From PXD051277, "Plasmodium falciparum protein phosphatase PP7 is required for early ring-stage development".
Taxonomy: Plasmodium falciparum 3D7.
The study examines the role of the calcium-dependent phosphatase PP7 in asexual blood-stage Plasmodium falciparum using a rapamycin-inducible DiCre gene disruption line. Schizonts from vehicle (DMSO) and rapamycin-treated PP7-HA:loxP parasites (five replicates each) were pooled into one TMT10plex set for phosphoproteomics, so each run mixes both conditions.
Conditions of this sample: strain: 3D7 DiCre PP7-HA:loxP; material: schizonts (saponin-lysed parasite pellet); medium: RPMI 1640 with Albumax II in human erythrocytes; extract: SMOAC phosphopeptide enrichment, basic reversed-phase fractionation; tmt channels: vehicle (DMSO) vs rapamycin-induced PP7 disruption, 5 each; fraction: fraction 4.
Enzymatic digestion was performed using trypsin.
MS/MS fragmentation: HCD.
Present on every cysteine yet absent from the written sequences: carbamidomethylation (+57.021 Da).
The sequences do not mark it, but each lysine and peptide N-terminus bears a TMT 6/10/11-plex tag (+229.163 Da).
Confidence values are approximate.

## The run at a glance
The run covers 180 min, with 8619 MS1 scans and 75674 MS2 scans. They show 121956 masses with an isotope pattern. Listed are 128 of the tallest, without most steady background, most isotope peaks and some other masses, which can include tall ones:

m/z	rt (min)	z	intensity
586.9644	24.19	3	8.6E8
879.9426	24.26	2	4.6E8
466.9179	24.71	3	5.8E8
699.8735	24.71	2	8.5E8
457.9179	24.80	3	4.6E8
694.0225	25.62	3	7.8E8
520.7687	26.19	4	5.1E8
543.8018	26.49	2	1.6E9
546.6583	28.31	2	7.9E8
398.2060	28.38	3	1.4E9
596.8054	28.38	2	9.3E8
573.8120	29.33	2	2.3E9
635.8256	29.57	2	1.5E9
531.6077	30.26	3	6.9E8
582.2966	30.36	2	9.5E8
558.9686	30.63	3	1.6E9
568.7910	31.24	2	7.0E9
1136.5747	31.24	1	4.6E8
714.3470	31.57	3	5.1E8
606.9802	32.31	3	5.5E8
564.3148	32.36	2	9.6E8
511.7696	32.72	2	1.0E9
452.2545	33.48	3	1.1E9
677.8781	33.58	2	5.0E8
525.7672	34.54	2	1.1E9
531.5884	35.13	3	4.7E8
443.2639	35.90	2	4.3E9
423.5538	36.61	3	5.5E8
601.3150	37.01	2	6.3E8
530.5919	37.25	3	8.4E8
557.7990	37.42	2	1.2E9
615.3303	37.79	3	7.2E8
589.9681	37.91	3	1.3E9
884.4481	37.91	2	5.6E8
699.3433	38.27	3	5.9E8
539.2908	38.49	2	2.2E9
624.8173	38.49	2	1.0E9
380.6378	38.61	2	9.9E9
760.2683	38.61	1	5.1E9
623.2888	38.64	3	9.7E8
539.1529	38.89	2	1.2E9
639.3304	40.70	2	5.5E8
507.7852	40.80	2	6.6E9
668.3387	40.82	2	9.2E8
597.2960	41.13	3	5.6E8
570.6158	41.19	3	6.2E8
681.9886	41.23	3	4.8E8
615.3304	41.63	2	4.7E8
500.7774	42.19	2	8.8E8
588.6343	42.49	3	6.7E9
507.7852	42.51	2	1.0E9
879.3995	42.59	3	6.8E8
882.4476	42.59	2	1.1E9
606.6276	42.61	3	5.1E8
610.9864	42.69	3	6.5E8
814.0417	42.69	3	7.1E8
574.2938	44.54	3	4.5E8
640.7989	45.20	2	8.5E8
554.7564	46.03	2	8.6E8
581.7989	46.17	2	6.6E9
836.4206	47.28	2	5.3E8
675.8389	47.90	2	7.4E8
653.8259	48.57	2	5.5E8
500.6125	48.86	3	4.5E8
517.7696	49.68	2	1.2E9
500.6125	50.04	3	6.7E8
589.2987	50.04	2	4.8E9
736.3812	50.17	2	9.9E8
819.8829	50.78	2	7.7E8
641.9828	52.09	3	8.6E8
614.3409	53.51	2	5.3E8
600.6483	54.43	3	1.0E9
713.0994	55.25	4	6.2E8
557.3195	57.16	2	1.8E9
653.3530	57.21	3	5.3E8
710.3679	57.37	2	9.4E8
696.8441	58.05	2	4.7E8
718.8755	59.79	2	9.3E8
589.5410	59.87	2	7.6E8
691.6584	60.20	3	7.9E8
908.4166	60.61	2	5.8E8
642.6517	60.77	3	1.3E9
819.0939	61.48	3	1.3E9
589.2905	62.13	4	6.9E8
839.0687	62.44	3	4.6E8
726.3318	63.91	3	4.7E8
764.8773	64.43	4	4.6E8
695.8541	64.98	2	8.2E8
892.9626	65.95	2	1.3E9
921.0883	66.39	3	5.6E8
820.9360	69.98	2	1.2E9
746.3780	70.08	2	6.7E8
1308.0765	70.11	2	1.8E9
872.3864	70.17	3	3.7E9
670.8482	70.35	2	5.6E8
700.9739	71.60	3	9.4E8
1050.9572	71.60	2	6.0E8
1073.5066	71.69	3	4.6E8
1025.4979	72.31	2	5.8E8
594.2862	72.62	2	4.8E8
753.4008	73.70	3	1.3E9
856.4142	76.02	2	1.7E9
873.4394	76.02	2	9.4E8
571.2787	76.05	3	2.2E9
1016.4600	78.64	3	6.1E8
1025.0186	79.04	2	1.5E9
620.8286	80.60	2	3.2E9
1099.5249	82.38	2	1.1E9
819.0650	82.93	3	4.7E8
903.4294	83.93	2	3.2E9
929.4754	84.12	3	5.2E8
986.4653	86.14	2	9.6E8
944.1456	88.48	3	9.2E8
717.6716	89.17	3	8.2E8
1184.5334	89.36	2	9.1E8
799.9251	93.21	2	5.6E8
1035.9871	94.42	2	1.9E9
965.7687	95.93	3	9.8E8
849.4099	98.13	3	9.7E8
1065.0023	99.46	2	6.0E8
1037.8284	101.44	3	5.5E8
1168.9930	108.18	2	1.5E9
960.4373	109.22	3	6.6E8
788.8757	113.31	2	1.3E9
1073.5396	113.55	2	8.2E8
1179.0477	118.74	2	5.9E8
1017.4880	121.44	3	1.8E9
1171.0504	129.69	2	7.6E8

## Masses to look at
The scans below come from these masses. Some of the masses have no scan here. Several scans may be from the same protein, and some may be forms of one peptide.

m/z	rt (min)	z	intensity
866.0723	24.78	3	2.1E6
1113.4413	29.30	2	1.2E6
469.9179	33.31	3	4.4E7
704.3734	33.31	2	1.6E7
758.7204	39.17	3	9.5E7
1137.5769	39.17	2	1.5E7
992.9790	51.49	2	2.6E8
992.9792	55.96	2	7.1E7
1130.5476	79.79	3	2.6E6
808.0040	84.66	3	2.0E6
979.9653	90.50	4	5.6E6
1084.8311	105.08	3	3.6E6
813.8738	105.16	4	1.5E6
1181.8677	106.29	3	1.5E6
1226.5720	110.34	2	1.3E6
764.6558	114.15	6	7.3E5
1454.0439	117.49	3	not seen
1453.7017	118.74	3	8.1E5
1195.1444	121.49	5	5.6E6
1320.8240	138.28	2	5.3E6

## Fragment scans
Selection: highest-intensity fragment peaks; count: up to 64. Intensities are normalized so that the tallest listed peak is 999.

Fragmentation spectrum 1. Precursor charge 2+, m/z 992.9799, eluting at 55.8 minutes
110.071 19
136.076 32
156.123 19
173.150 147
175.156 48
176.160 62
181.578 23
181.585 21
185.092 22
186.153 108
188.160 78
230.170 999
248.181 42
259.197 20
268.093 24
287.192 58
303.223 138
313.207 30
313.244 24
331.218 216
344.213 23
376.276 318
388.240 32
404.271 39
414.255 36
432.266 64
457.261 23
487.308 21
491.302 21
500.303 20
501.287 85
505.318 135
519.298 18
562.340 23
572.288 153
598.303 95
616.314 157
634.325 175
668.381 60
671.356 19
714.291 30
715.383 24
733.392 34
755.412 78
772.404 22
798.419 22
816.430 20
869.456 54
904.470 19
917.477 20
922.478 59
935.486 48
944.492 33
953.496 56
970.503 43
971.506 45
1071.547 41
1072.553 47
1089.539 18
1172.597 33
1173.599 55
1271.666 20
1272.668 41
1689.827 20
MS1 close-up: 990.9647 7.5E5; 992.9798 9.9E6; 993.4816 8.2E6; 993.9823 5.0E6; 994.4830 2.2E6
Candidate sequences: {"TTS[+79.9663]DVTTTNSYEK": 0.65, "TTSDVT[+79.9663]TTNSYEK": 0.35}
Positional isomers that this scan does not fully resolve.
Protein: Chromodomain-helicase-DNA-binding protein 1 homolog, putative (PF3D7_1023900, Q8IJG6)
Ion assignments, taking the likeliest candidate: 136.076 [immonium Y]; 230.170 [whole tag]; 303.223 [a1]; 331.218 [b1]; 376.276 [y1]; 404.271 [a2]; 414.255 [b2-H2O]; 432.266 [b2]; 487.308 [y2-H2O]; 501.287 [b3-H3PO4]; 505.318 [y2]; 616.314 [b4-H3PO4]; 668.381 [y3]; 714.291 [b4]; 715.383 [b5-H3PO4]; 755.412 [y4]; 816.430 [b6-H3PO4]; 869.456 [y5]; 917.477 [b7-H3PO4]; 970.503 [y6]; 971.506 [y6 13C]; 1071.547 [y7]; 1072.553 [y7 13C]; 1172.597 [y8]; 1271.666 [y9]

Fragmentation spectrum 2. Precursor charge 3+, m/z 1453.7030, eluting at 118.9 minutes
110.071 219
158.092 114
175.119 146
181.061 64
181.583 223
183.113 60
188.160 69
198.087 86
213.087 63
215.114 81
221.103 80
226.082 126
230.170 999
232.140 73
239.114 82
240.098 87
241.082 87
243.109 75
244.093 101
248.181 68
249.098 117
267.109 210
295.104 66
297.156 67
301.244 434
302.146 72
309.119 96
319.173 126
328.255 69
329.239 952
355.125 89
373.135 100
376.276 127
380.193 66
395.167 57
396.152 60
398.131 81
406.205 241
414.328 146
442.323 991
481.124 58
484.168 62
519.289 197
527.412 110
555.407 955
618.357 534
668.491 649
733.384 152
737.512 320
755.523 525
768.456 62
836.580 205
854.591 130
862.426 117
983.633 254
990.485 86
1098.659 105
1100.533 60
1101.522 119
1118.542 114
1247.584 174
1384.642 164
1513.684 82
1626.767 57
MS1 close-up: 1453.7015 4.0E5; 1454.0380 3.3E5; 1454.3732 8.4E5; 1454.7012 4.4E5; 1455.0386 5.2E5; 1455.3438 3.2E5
Candidate sequences: {"VILLSVEN[+0.9840]GNQVNEEENQS[+79.9663]QVVLEHEQQEDVLSSGR": 0.75, "VILLSVENGNQVNEEENQS[+79.9663]QVVLEHEQQEDVLSSGR via the M+1 peak": 0.10}
A deamidated peptide is hard to tell from a heavier isotope of the unmodified one.
Protein: Chromodomain-helicase-DNA-binding protein 1 homolog, putative (PF3D7_1023900, Q8IJG6)
Ion assignments, taking the likeliest candidate: 110.071 [immonium H]; 158.092 [y1-NH3]; 175.119 [y1]; 215.114 [y2-NH3]; 226.082 [internal NE-H2O]; 230.170 [whole tag]; 232.140 [y2]; 239.114 [internal EH-CO]; 243.109 [internal NQ]; 244.093 [internal NE]; 249.098 [internal EH-H2O]; 267.109 [internal EH]; 301.244 [a1]; 302.146 [y3-NH3]; 319.173 [y3]; 329.239 [b1]; 355.125 [internal NEE-H2O]; 373.135 [internal NEE]; 380.193 [internal LEH]; 395.167 [internal HEQ]; 396.152 [internal EHE]; 406.205 [y4]; 414.328 [a2]; 442.323 [b2]; 519.289 [y5]; 527.412 [a3]; 555.407 [b3]; 618.357 [y6]; 668.491 [b4]; 733.384 [y7]; 737.512 [b5-H2O]; 755.523 [b5]; 836.580 [b6-H2O]; 854.591 [b6]; 862.426 [y8]; 983.633 [b7]; 990.485 [y9]; 1098.659 [b8]; 1100.533 [y10-H2O]; 1101.522 [y10-NH3]; 1118.542 [y10]; 1247.584 [y11]; 1384.642 [y12]; 1513.684 [y13]; 1626.767 [y14]

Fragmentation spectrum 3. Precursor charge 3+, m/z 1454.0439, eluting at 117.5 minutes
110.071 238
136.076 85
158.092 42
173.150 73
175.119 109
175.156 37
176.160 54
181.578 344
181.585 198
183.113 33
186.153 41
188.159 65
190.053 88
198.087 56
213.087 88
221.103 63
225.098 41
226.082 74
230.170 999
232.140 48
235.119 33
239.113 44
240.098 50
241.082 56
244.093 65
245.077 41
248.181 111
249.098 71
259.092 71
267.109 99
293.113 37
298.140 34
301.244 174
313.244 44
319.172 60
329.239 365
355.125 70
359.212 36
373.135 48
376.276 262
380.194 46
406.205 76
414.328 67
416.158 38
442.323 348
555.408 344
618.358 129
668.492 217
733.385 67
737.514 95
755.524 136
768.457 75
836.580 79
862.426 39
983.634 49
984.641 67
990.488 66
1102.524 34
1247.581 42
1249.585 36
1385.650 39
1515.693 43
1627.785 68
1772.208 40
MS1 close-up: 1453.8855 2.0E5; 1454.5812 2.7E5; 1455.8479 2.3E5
Candidate sequences: {"VILLSVENGNQVNEEENQS[+79.9663]QVVLEHEQQEDVLSSGR via the M+2 peak": 0.75, "VILLSVEN[+0.9840]GNQVNEEENQS[+79.9663]QVVLEHEQQEDVLSSGR via the M+1 peak": 0.05}
A deamidated peptide is hard to tell from a heavier isotope of the unmodified one.
Protein: Chromodomain-helicase-DNA-binding protein 1 homolog, putative (PF3D7_1023900, Q8IJG6), if the peptide is right
Ion assignments, taking the likeliest candidate: 110.071 [immonium H]; 158.092 [y1-NH3]; 175.119 [y1]; 226.082 [internal EN-H2O]; 230.170 [whole tag]; 232.140 [y2]; 239.113 [internal EH-CO]; 241.082 [internal EE-H2O]; 244.093 [internal EN]; 245.077 [internal ED]; 249.098 [internal EH-H2O]; 259.092 [internal EE]; 267.109 [internal EH]; 301.244 [a1]; 319.172 [y3]; 329.239 [b1]; 355.125 [internal NEE-H2O]; 373.135 [internal NEE]; 380.194 [internal LEH]; 406.205 [y4]; 414.328 [a2]; 442.323 [b2]; 555.408 [b3]; 618.358 [y6]; 668.492 [b4]; 733.385 [y7]; 737.514 [b5-H2O]; 755.524 [b5]; 836.580 [b6-H2O]; 862.426 [y8]; 983.634 [b7]; 984.641 [b7 13C]; 990.488 [y9]; 1247.581 [y11]

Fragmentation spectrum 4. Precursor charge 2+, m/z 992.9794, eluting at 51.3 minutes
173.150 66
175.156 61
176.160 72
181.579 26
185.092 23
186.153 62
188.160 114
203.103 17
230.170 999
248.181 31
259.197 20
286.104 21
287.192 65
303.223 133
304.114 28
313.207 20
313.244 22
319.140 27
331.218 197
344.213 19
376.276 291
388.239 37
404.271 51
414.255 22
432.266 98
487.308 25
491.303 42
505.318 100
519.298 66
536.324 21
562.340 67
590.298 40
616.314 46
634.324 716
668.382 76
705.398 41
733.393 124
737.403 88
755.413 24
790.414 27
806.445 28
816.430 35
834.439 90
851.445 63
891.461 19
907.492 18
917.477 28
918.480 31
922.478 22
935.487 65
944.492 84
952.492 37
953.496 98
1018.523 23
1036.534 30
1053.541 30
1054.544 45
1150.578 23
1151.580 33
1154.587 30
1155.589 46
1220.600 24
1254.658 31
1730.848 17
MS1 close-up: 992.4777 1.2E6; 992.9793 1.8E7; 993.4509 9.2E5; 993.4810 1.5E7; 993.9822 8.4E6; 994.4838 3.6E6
Candidate sequences: {"TTSDVTTTNS[+79.9663]YEK": 0.99}
Protein: Chromodomain-helicase-DNA-binding protein 1 homolog, putative (PF3D7_1023900, Q8IJG6)
Ion assignments: 185.092 [internal TT-H2O]; 203.103 [internal TT]; 230.170 [whole tag]; 286.104 [internal TSD-H2O]; 303.223 [a1]; 304.114 [internal TSD]; 331.218 [b1]; 376.276 [y1]; 404.271 [a2]; 414.255 [b2-H2O]; 432.266 [b2]; 487.308 [y2-H2O]; 491.303 [a3]; 505.318 [y2]; 519.298 [b3]; 616.314 [b4-H2O]; 634.324 [b4]; 668.382 [y3]; 705.398 [a5]; 733.393 [b5]; 737.403 [y4-H3PO4]; 806.445 [a6]; 816.430 [b6-H2O]; 834.439 [b6]; 851.445 [y5-H3PO4]; 907.492 [a7]; 917.477 [b7-H2O]; 918.480 [b7-H2O 13C]; 935.487 [b7]; 952.492 [y6-H3PO4]; 1018.523 [b8-H2O]; 1036.534 [b8]; 1053.541 [y7-H3PO4]; 1150.578 [b9]; 1154.587 [y8-H3PO4]

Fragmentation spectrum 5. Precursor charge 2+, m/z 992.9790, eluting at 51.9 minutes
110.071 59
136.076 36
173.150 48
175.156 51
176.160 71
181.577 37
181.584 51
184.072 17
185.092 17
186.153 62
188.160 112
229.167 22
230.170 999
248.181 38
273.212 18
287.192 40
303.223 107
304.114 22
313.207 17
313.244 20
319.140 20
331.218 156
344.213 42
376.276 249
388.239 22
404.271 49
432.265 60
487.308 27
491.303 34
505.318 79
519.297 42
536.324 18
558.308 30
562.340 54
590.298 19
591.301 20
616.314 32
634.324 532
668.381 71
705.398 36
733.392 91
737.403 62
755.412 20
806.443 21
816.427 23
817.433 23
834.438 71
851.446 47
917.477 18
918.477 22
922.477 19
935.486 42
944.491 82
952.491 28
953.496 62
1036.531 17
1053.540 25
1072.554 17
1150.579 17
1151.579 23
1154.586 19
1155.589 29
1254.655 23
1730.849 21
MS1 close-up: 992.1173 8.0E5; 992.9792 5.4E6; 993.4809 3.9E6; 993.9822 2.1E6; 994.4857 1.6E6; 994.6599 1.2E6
The same precursor as scan 4. Recurring here: scan 4's b5, b6, b7, b8, b9, y1, y2 and y3.
Candidate sequences: {"TTSDVTTTNS[+79.9663]YEK": 0.99}
Protein: Chromodomain-helicase-DNA-binding protein 1 homolog, putative (PF3D7_1023900, Q8IJG6)
Ion assignments: 136.076 [immonium Y]; 230.170 [whole tag]; 303.223 [a1]; 304.114 [internal TSD]; 331.218 [b1]; 376.276 [y1]; 404.271 [a2]; 432.265 [b2]; 487.308 [y2-H2O]; 491.303 [a3]; 505.318 [y2]; 519.297 [b3]; 616.314 [b4-H2O]; 634.324 [b4]; 668.381 [y3]; 705.398 [a5]; 733.392 [b5]; 737.403 [y4-H3PO4]; 806.443 [a6]; 816.427 [b6-H2O]; 817.433 [b6-H2O 13C]; 834.438 [b6]; 851.446 [y5-H3PO4]; 917.477 [b7-H2O]; 935.486 [b7]; 952.491 [y6-H3PO4]; 1036.531 [b8]; 1053.540 [y7-H3PO4]; 1150.579 [b9]; 1151.579 [b9 13C]; 1154.586 [y8-H3PO4]

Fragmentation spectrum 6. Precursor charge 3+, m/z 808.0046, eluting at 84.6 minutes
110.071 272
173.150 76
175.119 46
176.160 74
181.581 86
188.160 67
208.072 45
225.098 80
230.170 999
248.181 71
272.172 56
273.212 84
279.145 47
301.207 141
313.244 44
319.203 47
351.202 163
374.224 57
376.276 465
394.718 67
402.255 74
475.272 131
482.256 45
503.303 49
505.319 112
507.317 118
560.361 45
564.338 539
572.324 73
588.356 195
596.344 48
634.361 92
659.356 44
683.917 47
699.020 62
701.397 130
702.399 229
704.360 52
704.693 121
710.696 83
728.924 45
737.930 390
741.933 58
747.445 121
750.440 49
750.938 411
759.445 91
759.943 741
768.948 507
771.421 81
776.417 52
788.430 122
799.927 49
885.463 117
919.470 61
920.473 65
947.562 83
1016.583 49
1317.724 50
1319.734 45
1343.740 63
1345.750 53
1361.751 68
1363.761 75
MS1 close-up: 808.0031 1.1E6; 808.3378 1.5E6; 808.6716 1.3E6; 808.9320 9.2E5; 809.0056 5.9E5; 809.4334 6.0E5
Candidate sequences: {"GSTLNS[+79.9663]NS[+79.9663]S[+79.9663]SVMSHGMK": 0.35, "GSTLNS[+79.9663]NSS[+79.9663]S[+79.9663]VMSHGMK": 0.30, "GSTLNS[+79.9663]NS[+79.9663]SS[+79.9663]VMSHGMK": 0.20, "GSTLNSNS[+79.9663]S[+79.9663]S[+79.9663]VMSHGMK": 0.10}
Positional isomers that this scan does not fully resolve.
Protein: Chromodomain-helicase-DNA-binding protein 1 homolog, putative (PF3D7_1023900, Q8IJG6)
Ion assignments, taking the likeliest candidate: 110.071 [immonium H]; 230.170 [whole tag]; 351.202 [y4²⁺]; 374.224 [b2]; 376.276 [y1]; 394.718 [y5²⁺]; 475.272 [b3]; 507.317 [y2]; 560.361 [a4]; 564.338 [y3]; 588.356 [b4]; 701.397 [y4]; 702.399 [b5]; 771.421 [b6-H3PO4]; 788.430 [y5]; 885.463 [b7-H3PO4]; 919.470 [y6]; 920.473 [y6 13C]

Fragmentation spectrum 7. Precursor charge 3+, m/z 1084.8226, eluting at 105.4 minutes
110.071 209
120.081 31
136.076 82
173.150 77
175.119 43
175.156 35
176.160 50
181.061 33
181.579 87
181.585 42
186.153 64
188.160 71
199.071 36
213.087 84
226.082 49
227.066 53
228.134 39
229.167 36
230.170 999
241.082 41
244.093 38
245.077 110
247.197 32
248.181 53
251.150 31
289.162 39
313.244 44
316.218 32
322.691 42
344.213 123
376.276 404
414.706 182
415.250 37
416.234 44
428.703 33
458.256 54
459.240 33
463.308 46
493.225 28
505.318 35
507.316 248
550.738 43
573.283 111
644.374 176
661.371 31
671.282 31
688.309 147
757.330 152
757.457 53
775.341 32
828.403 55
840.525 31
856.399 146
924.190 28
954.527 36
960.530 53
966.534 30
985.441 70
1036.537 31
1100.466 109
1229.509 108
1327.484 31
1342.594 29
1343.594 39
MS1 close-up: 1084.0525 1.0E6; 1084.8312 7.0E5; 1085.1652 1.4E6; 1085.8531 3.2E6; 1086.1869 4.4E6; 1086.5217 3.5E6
Candidate sequences: {"NNDDS[+79.9663]VEDELLLNQNDDDQLHMK": 0.90}
Protein: Chromodomain-helicase-DNA-binding protein 1 homolog, putative (PF3D7_1023900, Q8IJG6)
Ion assignments: 110.071 [immonium H]; 227.066 [internal ED-H2O]; 228.134 [internal LN]; 230.170 [whole tag]; 244.093 [internal DQ]; 245.077 [internal ED]; 251.150 [internal LH]; 316.218 [a1]; 322.691 [y3²⁺]; 344.213 [b1]; 376.276 [y1]; 458.256 [b2]; 507.316 [y2]; 573.283 [b3]; 644.374 [y3]; 671.282 [b4-NH3]; 688.309 [b4]; 757.330 [b5-H3PO4]; 757.457 [y4]; 856.399 [b6-H3PO4]; 985.441 [b7-H3PO4]; 1100.466 [b8-H3PO4]; 1229.509 [b9-H3PO4]; 1327.484 [b9]; 1342.594 [b10-H3PO4]; 1343.594 [b10-H3PO4 13C]

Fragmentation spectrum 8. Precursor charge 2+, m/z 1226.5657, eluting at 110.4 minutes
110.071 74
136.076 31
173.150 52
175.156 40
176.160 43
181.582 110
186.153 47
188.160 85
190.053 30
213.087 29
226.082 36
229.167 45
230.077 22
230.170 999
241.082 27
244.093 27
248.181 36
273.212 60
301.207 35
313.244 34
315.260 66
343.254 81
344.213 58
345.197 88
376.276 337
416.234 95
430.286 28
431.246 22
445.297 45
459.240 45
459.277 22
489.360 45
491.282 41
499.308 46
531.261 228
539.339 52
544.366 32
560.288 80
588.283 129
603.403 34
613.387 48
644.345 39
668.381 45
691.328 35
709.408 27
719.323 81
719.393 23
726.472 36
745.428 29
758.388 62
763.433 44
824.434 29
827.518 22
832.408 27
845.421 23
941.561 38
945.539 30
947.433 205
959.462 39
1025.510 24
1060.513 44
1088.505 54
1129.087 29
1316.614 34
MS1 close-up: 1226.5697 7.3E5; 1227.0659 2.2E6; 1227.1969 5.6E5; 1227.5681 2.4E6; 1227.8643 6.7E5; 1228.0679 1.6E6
Candidate sequences: {"DNEMLDITS[+79.9663]VGANDEYK": 0.60, "DNEMLDIT[+79.9663]SVGANDEYK": 0.35}
Positional isomers that this scan does not fully resolve.
Protein: Chromodomain-helicase-DNA-binding protein 1 homolog, putative (PF3D7_1023900, Q8IJG6)
Ion assignments, taking the likeliest candidate: 136.076 [immonium Y]; 230.170 [whole tag]; 345.197 [b1]; 376.276 [y1]; 431.246 [a2]; 459.240 [b2]; 539.339 [y2]; 560.288 [a3]; 588.283 [b3]; 668.381 [y3]; 691.328 [a4]; 719.323 [b4]; 832.408 [b5]; 947.433 [b6]; 1025.510 [y7]; 1060.513 [b7]

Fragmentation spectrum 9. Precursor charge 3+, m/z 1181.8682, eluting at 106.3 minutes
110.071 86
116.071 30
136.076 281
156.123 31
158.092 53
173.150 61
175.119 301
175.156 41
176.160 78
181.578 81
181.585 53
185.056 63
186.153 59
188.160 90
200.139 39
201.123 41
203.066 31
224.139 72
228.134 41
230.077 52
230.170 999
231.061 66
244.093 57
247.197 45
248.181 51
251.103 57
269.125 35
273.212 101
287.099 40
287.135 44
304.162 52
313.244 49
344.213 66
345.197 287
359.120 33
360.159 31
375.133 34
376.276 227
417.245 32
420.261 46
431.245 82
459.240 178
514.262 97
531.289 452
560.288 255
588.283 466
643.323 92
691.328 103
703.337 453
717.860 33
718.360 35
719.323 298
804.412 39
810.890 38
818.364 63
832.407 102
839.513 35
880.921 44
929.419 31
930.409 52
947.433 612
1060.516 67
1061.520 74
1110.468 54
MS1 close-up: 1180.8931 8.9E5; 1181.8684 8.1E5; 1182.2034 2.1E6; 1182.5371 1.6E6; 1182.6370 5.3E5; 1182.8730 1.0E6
Candidate sequences: {"DNEMLDITS[+79.9663]VGANDEYKYEDGDNLER": 0.55, "DNEMLDIT[+79.9663]SVGANDEYKYEDGDNLER": 0.35, "DNEMLDITSVGANDEY[+79.9663]KYEDGDNLER": 0.05}
Positional isomers that this scan does not fully resolve.
Protein: Chromodomain-helicase-DNA-binding protein 1 homolog, putative (PF3D7_1023900, Q8IJG6)
Ion assignments, taking the likeliest candidate: 136.076 [immonium Y]; 158.092 [y1-NH3]; 175.119 [y1]; 200.139 [internal NL-CO]; 228.134 [internal NL]; 230.077 [internal ND]; 230.170 [whole tag]; 244.093 [internal NE]; 287.099 [internal GDN]; 287.135 [y2-NH3]; 304.162 [y2]; 345.197 [b1]; 359.120 [internal NDE]; 360.159 [internal MLD]; 375.133 [internal NEM]; 417.245 [y3]; 431.245 [a2]; 459.240 [b2]; 514.262 [y4-NH3]; 531.289 [y4]; 560.288 [a3]; 588.283 [b3]; 691.328 [a4]; 703.337 [y6]; 719.323 [b4]; 804.412 [a5]; 818.364 [y7]; 832.407 [b5]; 929.419 [b6-H2O]; 930.409 [b6-NH3]; 947.433 [b6]; 1060.516 [b7]; 1061.520 [b7 13C]; 1110.468 [y9]

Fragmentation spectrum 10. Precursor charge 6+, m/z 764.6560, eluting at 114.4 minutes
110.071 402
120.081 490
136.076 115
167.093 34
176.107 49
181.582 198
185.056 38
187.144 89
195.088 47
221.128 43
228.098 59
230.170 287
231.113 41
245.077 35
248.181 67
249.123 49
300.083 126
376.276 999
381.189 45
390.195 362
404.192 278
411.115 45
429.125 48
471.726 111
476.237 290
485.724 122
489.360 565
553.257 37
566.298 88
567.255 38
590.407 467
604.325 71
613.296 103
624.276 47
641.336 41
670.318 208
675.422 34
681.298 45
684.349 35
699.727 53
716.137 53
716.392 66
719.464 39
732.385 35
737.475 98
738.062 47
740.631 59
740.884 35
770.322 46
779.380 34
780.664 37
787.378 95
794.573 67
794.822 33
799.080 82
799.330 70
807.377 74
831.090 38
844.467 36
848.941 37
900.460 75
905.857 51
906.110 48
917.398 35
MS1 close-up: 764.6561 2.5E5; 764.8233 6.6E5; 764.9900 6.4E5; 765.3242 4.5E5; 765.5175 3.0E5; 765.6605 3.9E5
Candidate sequences: {"MDHGHYYNNTSSSHHNNNAHGNNNEDEDS[+79.9663]DEFTIK": 0.40, "MDHGHYYNNTSSS[+79.9663]HHNNNAHGNNNEDEDSDEFTIK": 0.15, "MDHGHYYNNTSS[+79.9663]SHHNNNAHGNNNEDEDSDEFTIK": 0.15, "MDHGHYYNNTS[+79.9663]SSHHNNNAHGNNNEDEDSDEFTIK": 0.15}
Positional isomers that this scan does not fully resolve.
Protein: Chromodomain-helicase-DNA-binding protein 1 homolog, putative (PF3D7_1023900, Q8IJG6), if the peptide is right
Ion assignments, taking the likeliest candidate: 110.071 [immonium H]; 120.081 [immonium F]; 136.076 [immonium Y]; 167.093 [internal HG-CO]; 195.088 [internal HG]; 221.128 [internal FT-CO]; 230.170 [whole tag]; 231.113 [internal FT-H2O]; 245.077 [internal ED]; 249.123 [internal FT]; 376.276 [y1]; 404.192 [b5²⁺]; 476.237 [b2]; 485.724 [b6²⁺]; 489.360 [y2]; 567.255 [b7²⁺]; 590.407 [y3]; 613.296 [b3]; 624.276 [b8²⁺]; 670.318 [b4]; 681.298 [b9²⁺]; 719.464 [y4-H2O]; 737.475 [y4]; 779.380 [a5]; 780.664 [b18³⁺]; 807.377 [b5]

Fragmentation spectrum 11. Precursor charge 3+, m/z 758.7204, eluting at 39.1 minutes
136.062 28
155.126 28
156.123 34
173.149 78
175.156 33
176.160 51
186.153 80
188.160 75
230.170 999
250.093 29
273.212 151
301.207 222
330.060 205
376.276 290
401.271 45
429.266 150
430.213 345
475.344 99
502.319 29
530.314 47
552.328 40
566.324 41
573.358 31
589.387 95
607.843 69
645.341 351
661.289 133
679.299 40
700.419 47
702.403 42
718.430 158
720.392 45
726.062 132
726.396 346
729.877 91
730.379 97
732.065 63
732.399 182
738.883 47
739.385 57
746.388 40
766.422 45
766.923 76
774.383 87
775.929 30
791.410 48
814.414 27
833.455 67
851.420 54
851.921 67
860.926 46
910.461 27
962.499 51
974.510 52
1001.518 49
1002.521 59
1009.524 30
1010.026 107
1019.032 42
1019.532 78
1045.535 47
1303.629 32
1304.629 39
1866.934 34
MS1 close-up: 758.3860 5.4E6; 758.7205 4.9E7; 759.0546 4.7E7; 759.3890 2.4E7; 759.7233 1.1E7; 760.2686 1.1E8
Candidate sequences: {"AQTDEKT[+79.9663]EDENVK": 0.99}
Protein: Chromodomain-helicase-DNA-binding protein 1 homolog, putative (PF3D7_1023900, Q8IJG6)
Ion assignments: 230.170 [whole tag]; 273.212 [a1]; 301.207 [b1]; 376.276 [y1]; 401.271 [a2]; 429.266 [b2]; 475.344 [y2]; 502.319 [a3]; 530.314 [b3]; 566.324 [b6²⁺]; 589.387 [y3]; 607.843 [b7-H3PO4²⁺]; 645.341 [b4]; 700.419 [y4-H2O]; 718.430 [y4]; 726.062 [prec-H3PO4³⁺]; 729.877 [b9-H3PO4²⁺]; 730.379 [b9-H3PO4²⁺ 13C]; 746.388 [a5]; 766.422 [y9-H3PO4²⁺]; 766.923 [y9-H3PO4²⁺ 13C]; 774.383 [b5]; 833.455 [y5]; 851.420 [b11-H3PO4²⁺]; 851.921 [b11-H3PO4²⁺ 13C]; 962.499 [y6]; 1045.535 [y7-H3PO4]

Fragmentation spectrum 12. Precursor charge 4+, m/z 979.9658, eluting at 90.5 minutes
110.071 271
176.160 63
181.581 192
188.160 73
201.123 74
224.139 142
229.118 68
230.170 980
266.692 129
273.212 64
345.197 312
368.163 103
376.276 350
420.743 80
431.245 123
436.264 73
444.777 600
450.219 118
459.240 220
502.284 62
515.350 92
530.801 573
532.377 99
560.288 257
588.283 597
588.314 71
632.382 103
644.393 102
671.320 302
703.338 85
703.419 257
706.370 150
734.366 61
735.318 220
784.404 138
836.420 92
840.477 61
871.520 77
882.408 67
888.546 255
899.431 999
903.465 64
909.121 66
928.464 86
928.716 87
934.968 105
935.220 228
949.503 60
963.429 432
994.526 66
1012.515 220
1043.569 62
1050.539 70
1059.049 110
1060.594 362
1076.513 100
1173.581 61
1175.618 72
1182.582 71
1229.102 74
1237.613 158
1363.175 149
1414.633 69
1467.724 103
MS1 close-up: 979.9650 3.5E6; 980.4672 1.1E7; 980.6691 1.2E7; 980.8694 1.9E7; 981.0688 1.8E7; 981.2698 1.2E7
Candidate sequences: {"DNEM[+15.9949]LDITS[+79.9663]VGANDEYKYEDGDNLERK": 0.60, "DNEM[+15.9949]LDIT[+79.9663]SVGANDEYKYEDGDNLERK": 0.40}
Positional isomers that this scan does not fully resolve.
Protein: Chromodomain-helicase-DNA-binding protein 1 homolog, putative (PF3D7_1023900, Q8IJG6)
Ion assignments, taking the likeliest candidate: 201.123 [internal LD-CO]; 229.118 [internal LD]; 230.170 [whole tag]; 266.692 [y2²⁺]; 345.197 [b1]; 376.276 [y1]; 431.245 [a2]; 436.264 [y5-NH3²⁺]; 444.777 [y5²⁺]; 459.240 [b2]; 515.350 [y2-NH3]; 530.801 [y7²⁺]; 532.377 [y2]; 560.288 [a3]; 588.283 [b3]; 588.314 [y8²⁺]; 644.393 [y3-NH3]; 671.320 [b4-CH4SO]; 706.370 [y13³⁺]; 734.366 [y10²⁺]; 735.318 [b4]; 784.404 [b5-CH4SO]; 871.520 [y5-NH3]; 888.546 [y5]; 899.431 [b6-CH4SO]; 963.429 [b6]; 994.526 [y12²⁺]; 1012.515 [b7-CH4SO]; 1043.569 [y7-NH3]; 1050.539 [y13-NH3²⁺]; 1059.049 [y13²⁺]; 1060.594 [y7]; 1076.513 [b7]; 1173.581 [y15²⁺]; 1175.618 [y8]; 1229.102 [y17-NH3²⁺]; 1237.613 [y17²⁺]; 1467.724 [y10]

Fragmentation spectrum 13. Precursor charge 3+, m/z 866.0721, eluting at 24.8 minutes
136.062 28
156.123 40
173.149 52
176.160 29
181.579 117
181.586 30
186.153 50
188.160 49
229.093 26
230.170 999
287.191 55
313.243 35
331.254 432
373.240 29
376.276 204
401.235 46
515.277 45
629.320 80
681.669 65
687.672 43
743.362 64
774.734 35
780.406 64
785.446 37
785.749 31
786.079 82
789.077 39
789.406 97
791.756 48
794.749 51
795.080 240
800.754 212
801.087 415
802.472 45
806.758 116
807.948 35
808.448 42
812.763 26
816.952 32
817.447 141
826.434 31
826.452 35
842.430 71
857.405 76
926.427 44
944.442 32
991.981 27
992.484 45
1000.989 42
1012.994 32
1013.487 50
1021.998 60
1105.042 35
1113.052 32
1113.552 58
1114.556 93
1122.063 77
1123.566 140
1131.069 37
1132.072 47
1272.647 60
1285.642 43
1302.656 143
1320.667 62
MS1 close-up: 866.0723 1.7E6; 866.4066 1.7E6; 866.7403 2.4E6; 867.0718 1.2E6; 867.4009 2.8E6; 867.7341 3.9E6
Candidate sequences: {"GNNNNNSNTTS[+79.9663]RLSS[+79.9663]NRK": 0.20, "GNNNNNSNT[+79.9663]TSRLSS[+79.9663]NRK": 0.15, "GNNNNNSNTTS[+79.9663]RLS[+79.9663]SNRK": 0.15, "GNNNNNSNT[+79.9663]TSRLS[+79.9663]SNRK": 0.10}
Positional isomers that this scan does not fully resolve.
Protein: Chromodomain-helicase-DNA-binding protein 1 homolog, putative (PF3D7_1023900, Q8IJG6), if the peptide is right
Ion assignments, taking the likeliest candidate: 230.170 [whole tag]; 287.191 [b1]; 373.240 [a2]; 376.276 [y1]; 401.235 [b2]; 515.277 [b3]; 629.320 [b4]; 743.362 [b5]; 802.472 [y5-H3PO4]; 857.405 [b6]; 926.427 [b7-H2O]; 944.442 [b7]; 992.484 [y15-H3PO4²⁺]

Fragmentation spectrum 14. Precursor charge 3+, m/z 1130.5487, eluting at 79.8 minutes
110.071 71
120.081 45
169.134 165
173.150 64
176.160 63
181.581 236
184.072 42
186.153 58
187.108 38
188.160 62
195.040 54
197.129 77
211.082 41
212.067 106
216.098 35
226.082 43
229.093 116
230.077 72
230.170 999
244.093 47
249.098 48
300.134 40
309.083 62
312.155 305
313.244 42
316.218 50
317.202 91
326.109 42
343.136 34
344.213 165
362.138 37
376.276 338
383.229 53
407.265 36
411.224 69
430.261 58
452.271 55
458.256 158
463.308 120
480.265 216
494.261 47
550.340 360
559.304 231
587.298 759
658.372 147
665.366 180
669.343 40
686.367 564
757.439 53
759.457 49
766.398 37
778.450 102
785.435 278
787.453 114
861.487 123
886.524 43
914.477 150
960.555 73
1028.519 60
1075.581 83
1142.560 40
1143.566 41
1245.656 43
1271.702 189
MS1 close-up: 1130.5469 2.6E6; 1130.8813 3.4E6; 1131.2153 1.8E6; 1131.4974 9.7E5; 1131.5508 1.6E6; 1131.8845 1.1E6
Candidate sequences: {"NNEVVENNNNDNNNNIPVDVM[+15.9949]IDSSK": 0.99}
Protein: Chromodomain-helicase-DNA-binding protein 1 homolog, putative (PF3D7_1023900, Q8IJG6)
Ion assignments: 169.134 [internal PV-CO]; 197.129 [internal PV]; 216.098 [internal NE-CO]; 226.082 [internal NE-H2O]; 229.093 [internal NN]; 230.077 [internal ND]; 230.170 [whole tag]; 244.093 [internal NE]; 312.155 [internal PVD]; 316.218 [a1]; 343.136 [internal NNN]; 344.213 [b1]; 362.138 [internal DVM[+15.9949]]; 376.276 [y1]; 411.224 [internal PVDV]; 430.261 [a2]; 458.256 [b2]; 463.308 [y2]; 550.340 [y3]; 559.304 [a3]; 587.298 [b3]; 658.372 [a4]; 665.366 [y4]; 669.343 [b4-NH3]; 686.367 [b4]; 757.439 [a5]; 778.450 [y5]; 785.435 [b5]; 861.487 [y6-CH4SO]; 914.477 [b6]; 960.555 [y7-CH4SO]; 1028.519 [b7]; 1075.581 [y8-CH4SO]; 1142.560 [b8]; 1143.566 [b8 13C]; 1271.702 [y10-CH4SO]

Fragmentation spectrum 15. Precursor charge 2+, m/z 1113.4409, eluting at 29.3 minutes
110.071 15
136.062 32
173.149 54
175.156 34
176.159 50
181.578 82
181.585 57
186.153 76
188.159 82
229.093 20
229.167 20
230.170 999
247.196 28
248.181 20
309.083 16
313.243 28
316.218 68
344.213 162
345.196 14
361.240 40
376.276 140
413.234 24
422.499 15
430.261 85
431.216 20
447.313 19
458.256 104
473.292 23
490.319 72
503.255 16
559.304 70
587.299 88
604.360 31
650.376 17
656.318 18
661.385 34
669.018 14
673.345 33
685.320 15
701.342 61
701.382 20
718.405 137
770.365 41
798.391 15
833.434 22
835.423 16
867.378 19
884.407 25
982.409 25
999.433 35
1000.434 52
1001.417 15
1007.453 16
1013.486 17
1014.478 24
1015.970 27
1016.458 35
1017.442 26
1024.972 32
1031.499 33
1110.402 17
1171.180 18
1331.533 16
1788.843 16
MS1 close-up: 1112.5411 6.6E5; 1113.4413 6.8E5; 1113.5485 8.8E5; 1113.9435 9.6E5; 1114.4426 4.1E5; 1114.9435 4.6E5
Candidate sequences: {"NNENS[+79.9663]NDES[+79.9663]DGGNNK": 0.99}
Protein: Chromodomain-helicase-DNA-binding protein 1 homolog, putative (PF3D7_1023900, Q8IJG6)
Ion assignments: 229.093 [internal GGN]; 230.170 [whole tag]; 316.218 [a1]; 344.213 [b1]; 376.276 [y1]; 430.261 [a2]; 458.256 [b2]; 473.292 [y2-NH3]; 490.319 [y2]; 559.304 [a3]; 587.299 [b3]; 604.360 [y3]; 661.385 [y4]; 673.345 [a4]; 701.342 [b4]; 701.382 [y5-NH3]; 718.405 [y5]; 770.365 [b5-H3PO4]; 833.434 [y6]; 884.407 [b6-H3PO4]; 999.433 [b7-H3PO4]; 1000.434 [y7]; 1031.499 [y8-H3PO4]

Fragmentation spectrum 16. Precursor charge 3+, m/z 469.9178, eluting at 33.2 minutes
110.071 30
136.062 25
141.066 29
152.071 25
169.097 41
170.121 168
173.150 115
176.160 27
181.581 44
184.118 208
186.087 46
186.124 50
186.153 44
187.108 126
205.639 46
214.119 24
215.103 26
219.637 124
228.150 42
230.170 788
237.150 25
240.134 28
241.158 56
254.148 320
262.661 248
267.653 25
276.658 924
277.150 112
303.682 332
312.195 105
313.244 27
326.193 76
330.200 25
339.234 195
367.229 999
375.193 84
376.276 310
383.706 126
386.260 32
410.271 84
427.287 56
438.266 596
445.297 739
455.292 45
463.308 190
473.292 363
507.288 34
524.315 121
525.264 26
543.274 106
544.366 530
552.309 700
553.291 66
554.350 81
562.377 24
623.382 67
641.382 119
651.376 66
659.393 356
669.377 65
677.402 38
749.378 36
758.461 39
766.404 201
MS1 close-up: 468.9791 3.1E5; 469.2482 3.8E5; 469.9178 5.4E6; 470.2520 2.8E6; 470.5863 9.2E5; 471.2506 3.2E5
Candidate sequences: {"HANVDVS[+79.9663]K": 0.99}
Protein: Chromodomain-helicase-DNA-binding protein 1 homolog, putative (PF3D7_1023900, Q8IJG6)
Ion assignments: 110.071 [immonium H]; 184.118 [b1²⁺]; 186.087 [internal AN]; 186.124 [internal NV-CO]; 187.108 [internal VD-CO]; 214.119 [internal NV]; 215.103 [internal VD]; 219.637 [b2²⁺]; 230.170 [whole tag]; 267.653 [b3-H2O²⁺]; 276.658 [b3²⁺]; 326.193 [b4²⁺]; 330.200 [y4-H3PO4²⁺]; 339.234 [a1]; 367.229 [b1]; 375.193 [b5-NH3²⁺]; 376.276 [y1]; 383.706 [b5²⁺]; 410.271 [a2]; 438.266 [b2]; 445.297 [y2-H3PO4]; 524.315 [a3]; 525.264 [y2-H2O]; 543.274 [y2]; 544.366 [y3-H3PO4]; 552.309 [b3]; 623.382 [a4]; 651.376 [b4]; 659.393 [y4-H3PO4]; 749.378 [b5-NH3]; 758.461 [y5-H3PO4]; 766.404 [b5]

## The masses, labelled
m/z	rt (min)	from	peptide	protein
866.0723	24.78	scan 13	GNNNNNSNTTS[+79.9663]RLSS[+79.9663]NRK (only a guess)	Chromodomain-helicase-DNA-binding protein 1 homolog, putative (Q8IJG6), if the peptide is right
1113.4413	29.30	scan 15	NNENS[+79.9663]NDES[+79.9663]DGGNNK	Chromodomain-helicase-DNA-binding protein 1 homolog, putative (Q8IJG6)
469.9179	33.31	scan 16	HANVDVS[+79.9663]K	Chromodomain-helicase-DNA-binding protein 1 homolog, putative (Q8IJG6)
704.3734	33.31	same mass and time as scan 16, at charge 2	HANVDVS[+79.9663]K	Chromodomain-helicase-DNA-binding protein 1 homolog, putative (Q8IJG6)
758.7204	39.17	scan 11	AQTDEKT[+79.9663]EDENVK	Chromodomain-helicase-DNA-binding protein 1 homolog, putative (Q8IJG6)
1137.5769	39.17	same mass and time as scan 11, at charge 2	AQTDEKT[+79.9663]EDENVK	Chromodomain-helicase-DNA-binding protein 1 homolog, putative (Q8IJG6)
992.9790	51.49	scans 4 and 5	TTSDVTTTNS[+79.9663]YEK	Chromodomain-helicase-DNA-binding protein 1 homolog, putative (Q8IJG6)
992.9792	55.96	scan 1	TTS[+79.9663]DVTTTNSYEK (site uncertain)	Chromodomain-helicase-DNA-binding protein 1 homolog, putative (Q8IJG6)
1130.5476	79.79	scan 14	NNEVVENNNNDNNNNIPVDVM[+15.9949]IDSSK	Chromodomain-helicase-DNA-binding protein 1 homolog, putative (Q8IJG6)
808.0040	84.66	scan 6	GSTLNS[+79.9663]NS[+79.9663]S[+79.9663]SVMSHGMK (site uncertain)	Chromodomain-helicase-DNA-binding protein 1 homolog, putative (Q8IJG6)
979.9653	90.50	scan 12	DNEM[+15.9949]LDITS[+79.9663]VGANDEYKYEDGDNLERK (site uncertain)	Chromodomain-helicase-DNA-binding protein 1 homolog, putative (Q8IJG6)
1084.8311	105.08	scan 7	NNDDS[+79.9663]VEDELLLNQNDDDQLHMK	Chromodomain-helicase-DNA-binding protein 1 homolog, putative (Q8IJG6)
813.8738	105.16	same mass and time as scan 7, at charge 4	NNDDS[+79.9663]VEDELLLNQNDDDQLHMK	Chromodomain-helicase-DNA-binding protein 1 homolog, putative (Q8IJG6)
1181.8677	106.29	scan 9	DNEMLDITS[+79.9663]VGANDEYKYEDGDNLER (site uncertain)	Chromodomain-helicase-DNA-binding protein 1 homolog, putative (Q8IJG6)
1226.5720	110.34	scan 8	DNEMLDITS[+79.9663]VGANDEYK (site uncertain)	Chromodomain-helicase-DNA-binding protein 1 homolog, putative (Q8IJG6)
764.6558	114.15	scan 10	MDHGHYYNNTSSSHHNNNAHGNNNEDEDS[+79.9663]DEFTIK (only a guess)	Chromodomain-helicase-DNA-binding protein 1 homolog, putative (Q8IJG6), if the peptide is right
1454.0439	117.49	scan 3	VILLSVENGNQVNEEENQS[+79.9663]QVVLEHEQQEDVLSSGR via the M+2 peak (uncertain)	Chromodomain-helicase-DNA-binding protein 1 homolog, putative (Q8IJG6), if the peptide is right
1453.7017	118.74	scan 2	VILLSVEN[+0.9840]GNQVNEEENQS[+79.9663]QVVLEHEQQEDVLSSGR (uncertain)	Chromodomain-helicase-DNA-binding protein 1 homolog, putative (Q8IJG6)
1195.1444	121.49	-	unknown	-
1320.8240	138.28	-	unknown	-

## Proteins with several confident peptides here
- Scans 1, 2, 4, 5, 6, 7, 8, 9, 11, 12, 14, 15 and 16: 11 peptides of Chromodomain-helicase-DNA-binding protein 1 homolog, putative (PF3D7_1023900, Q8IJG6). These scans cover residues 2218-2234, 2265-2302, 2378-2416, 2734-2741, 2924-2950, 3027-3062 and 3098-3110 of its 3328 residues. Scans 3, 10 and 13 may belong here too.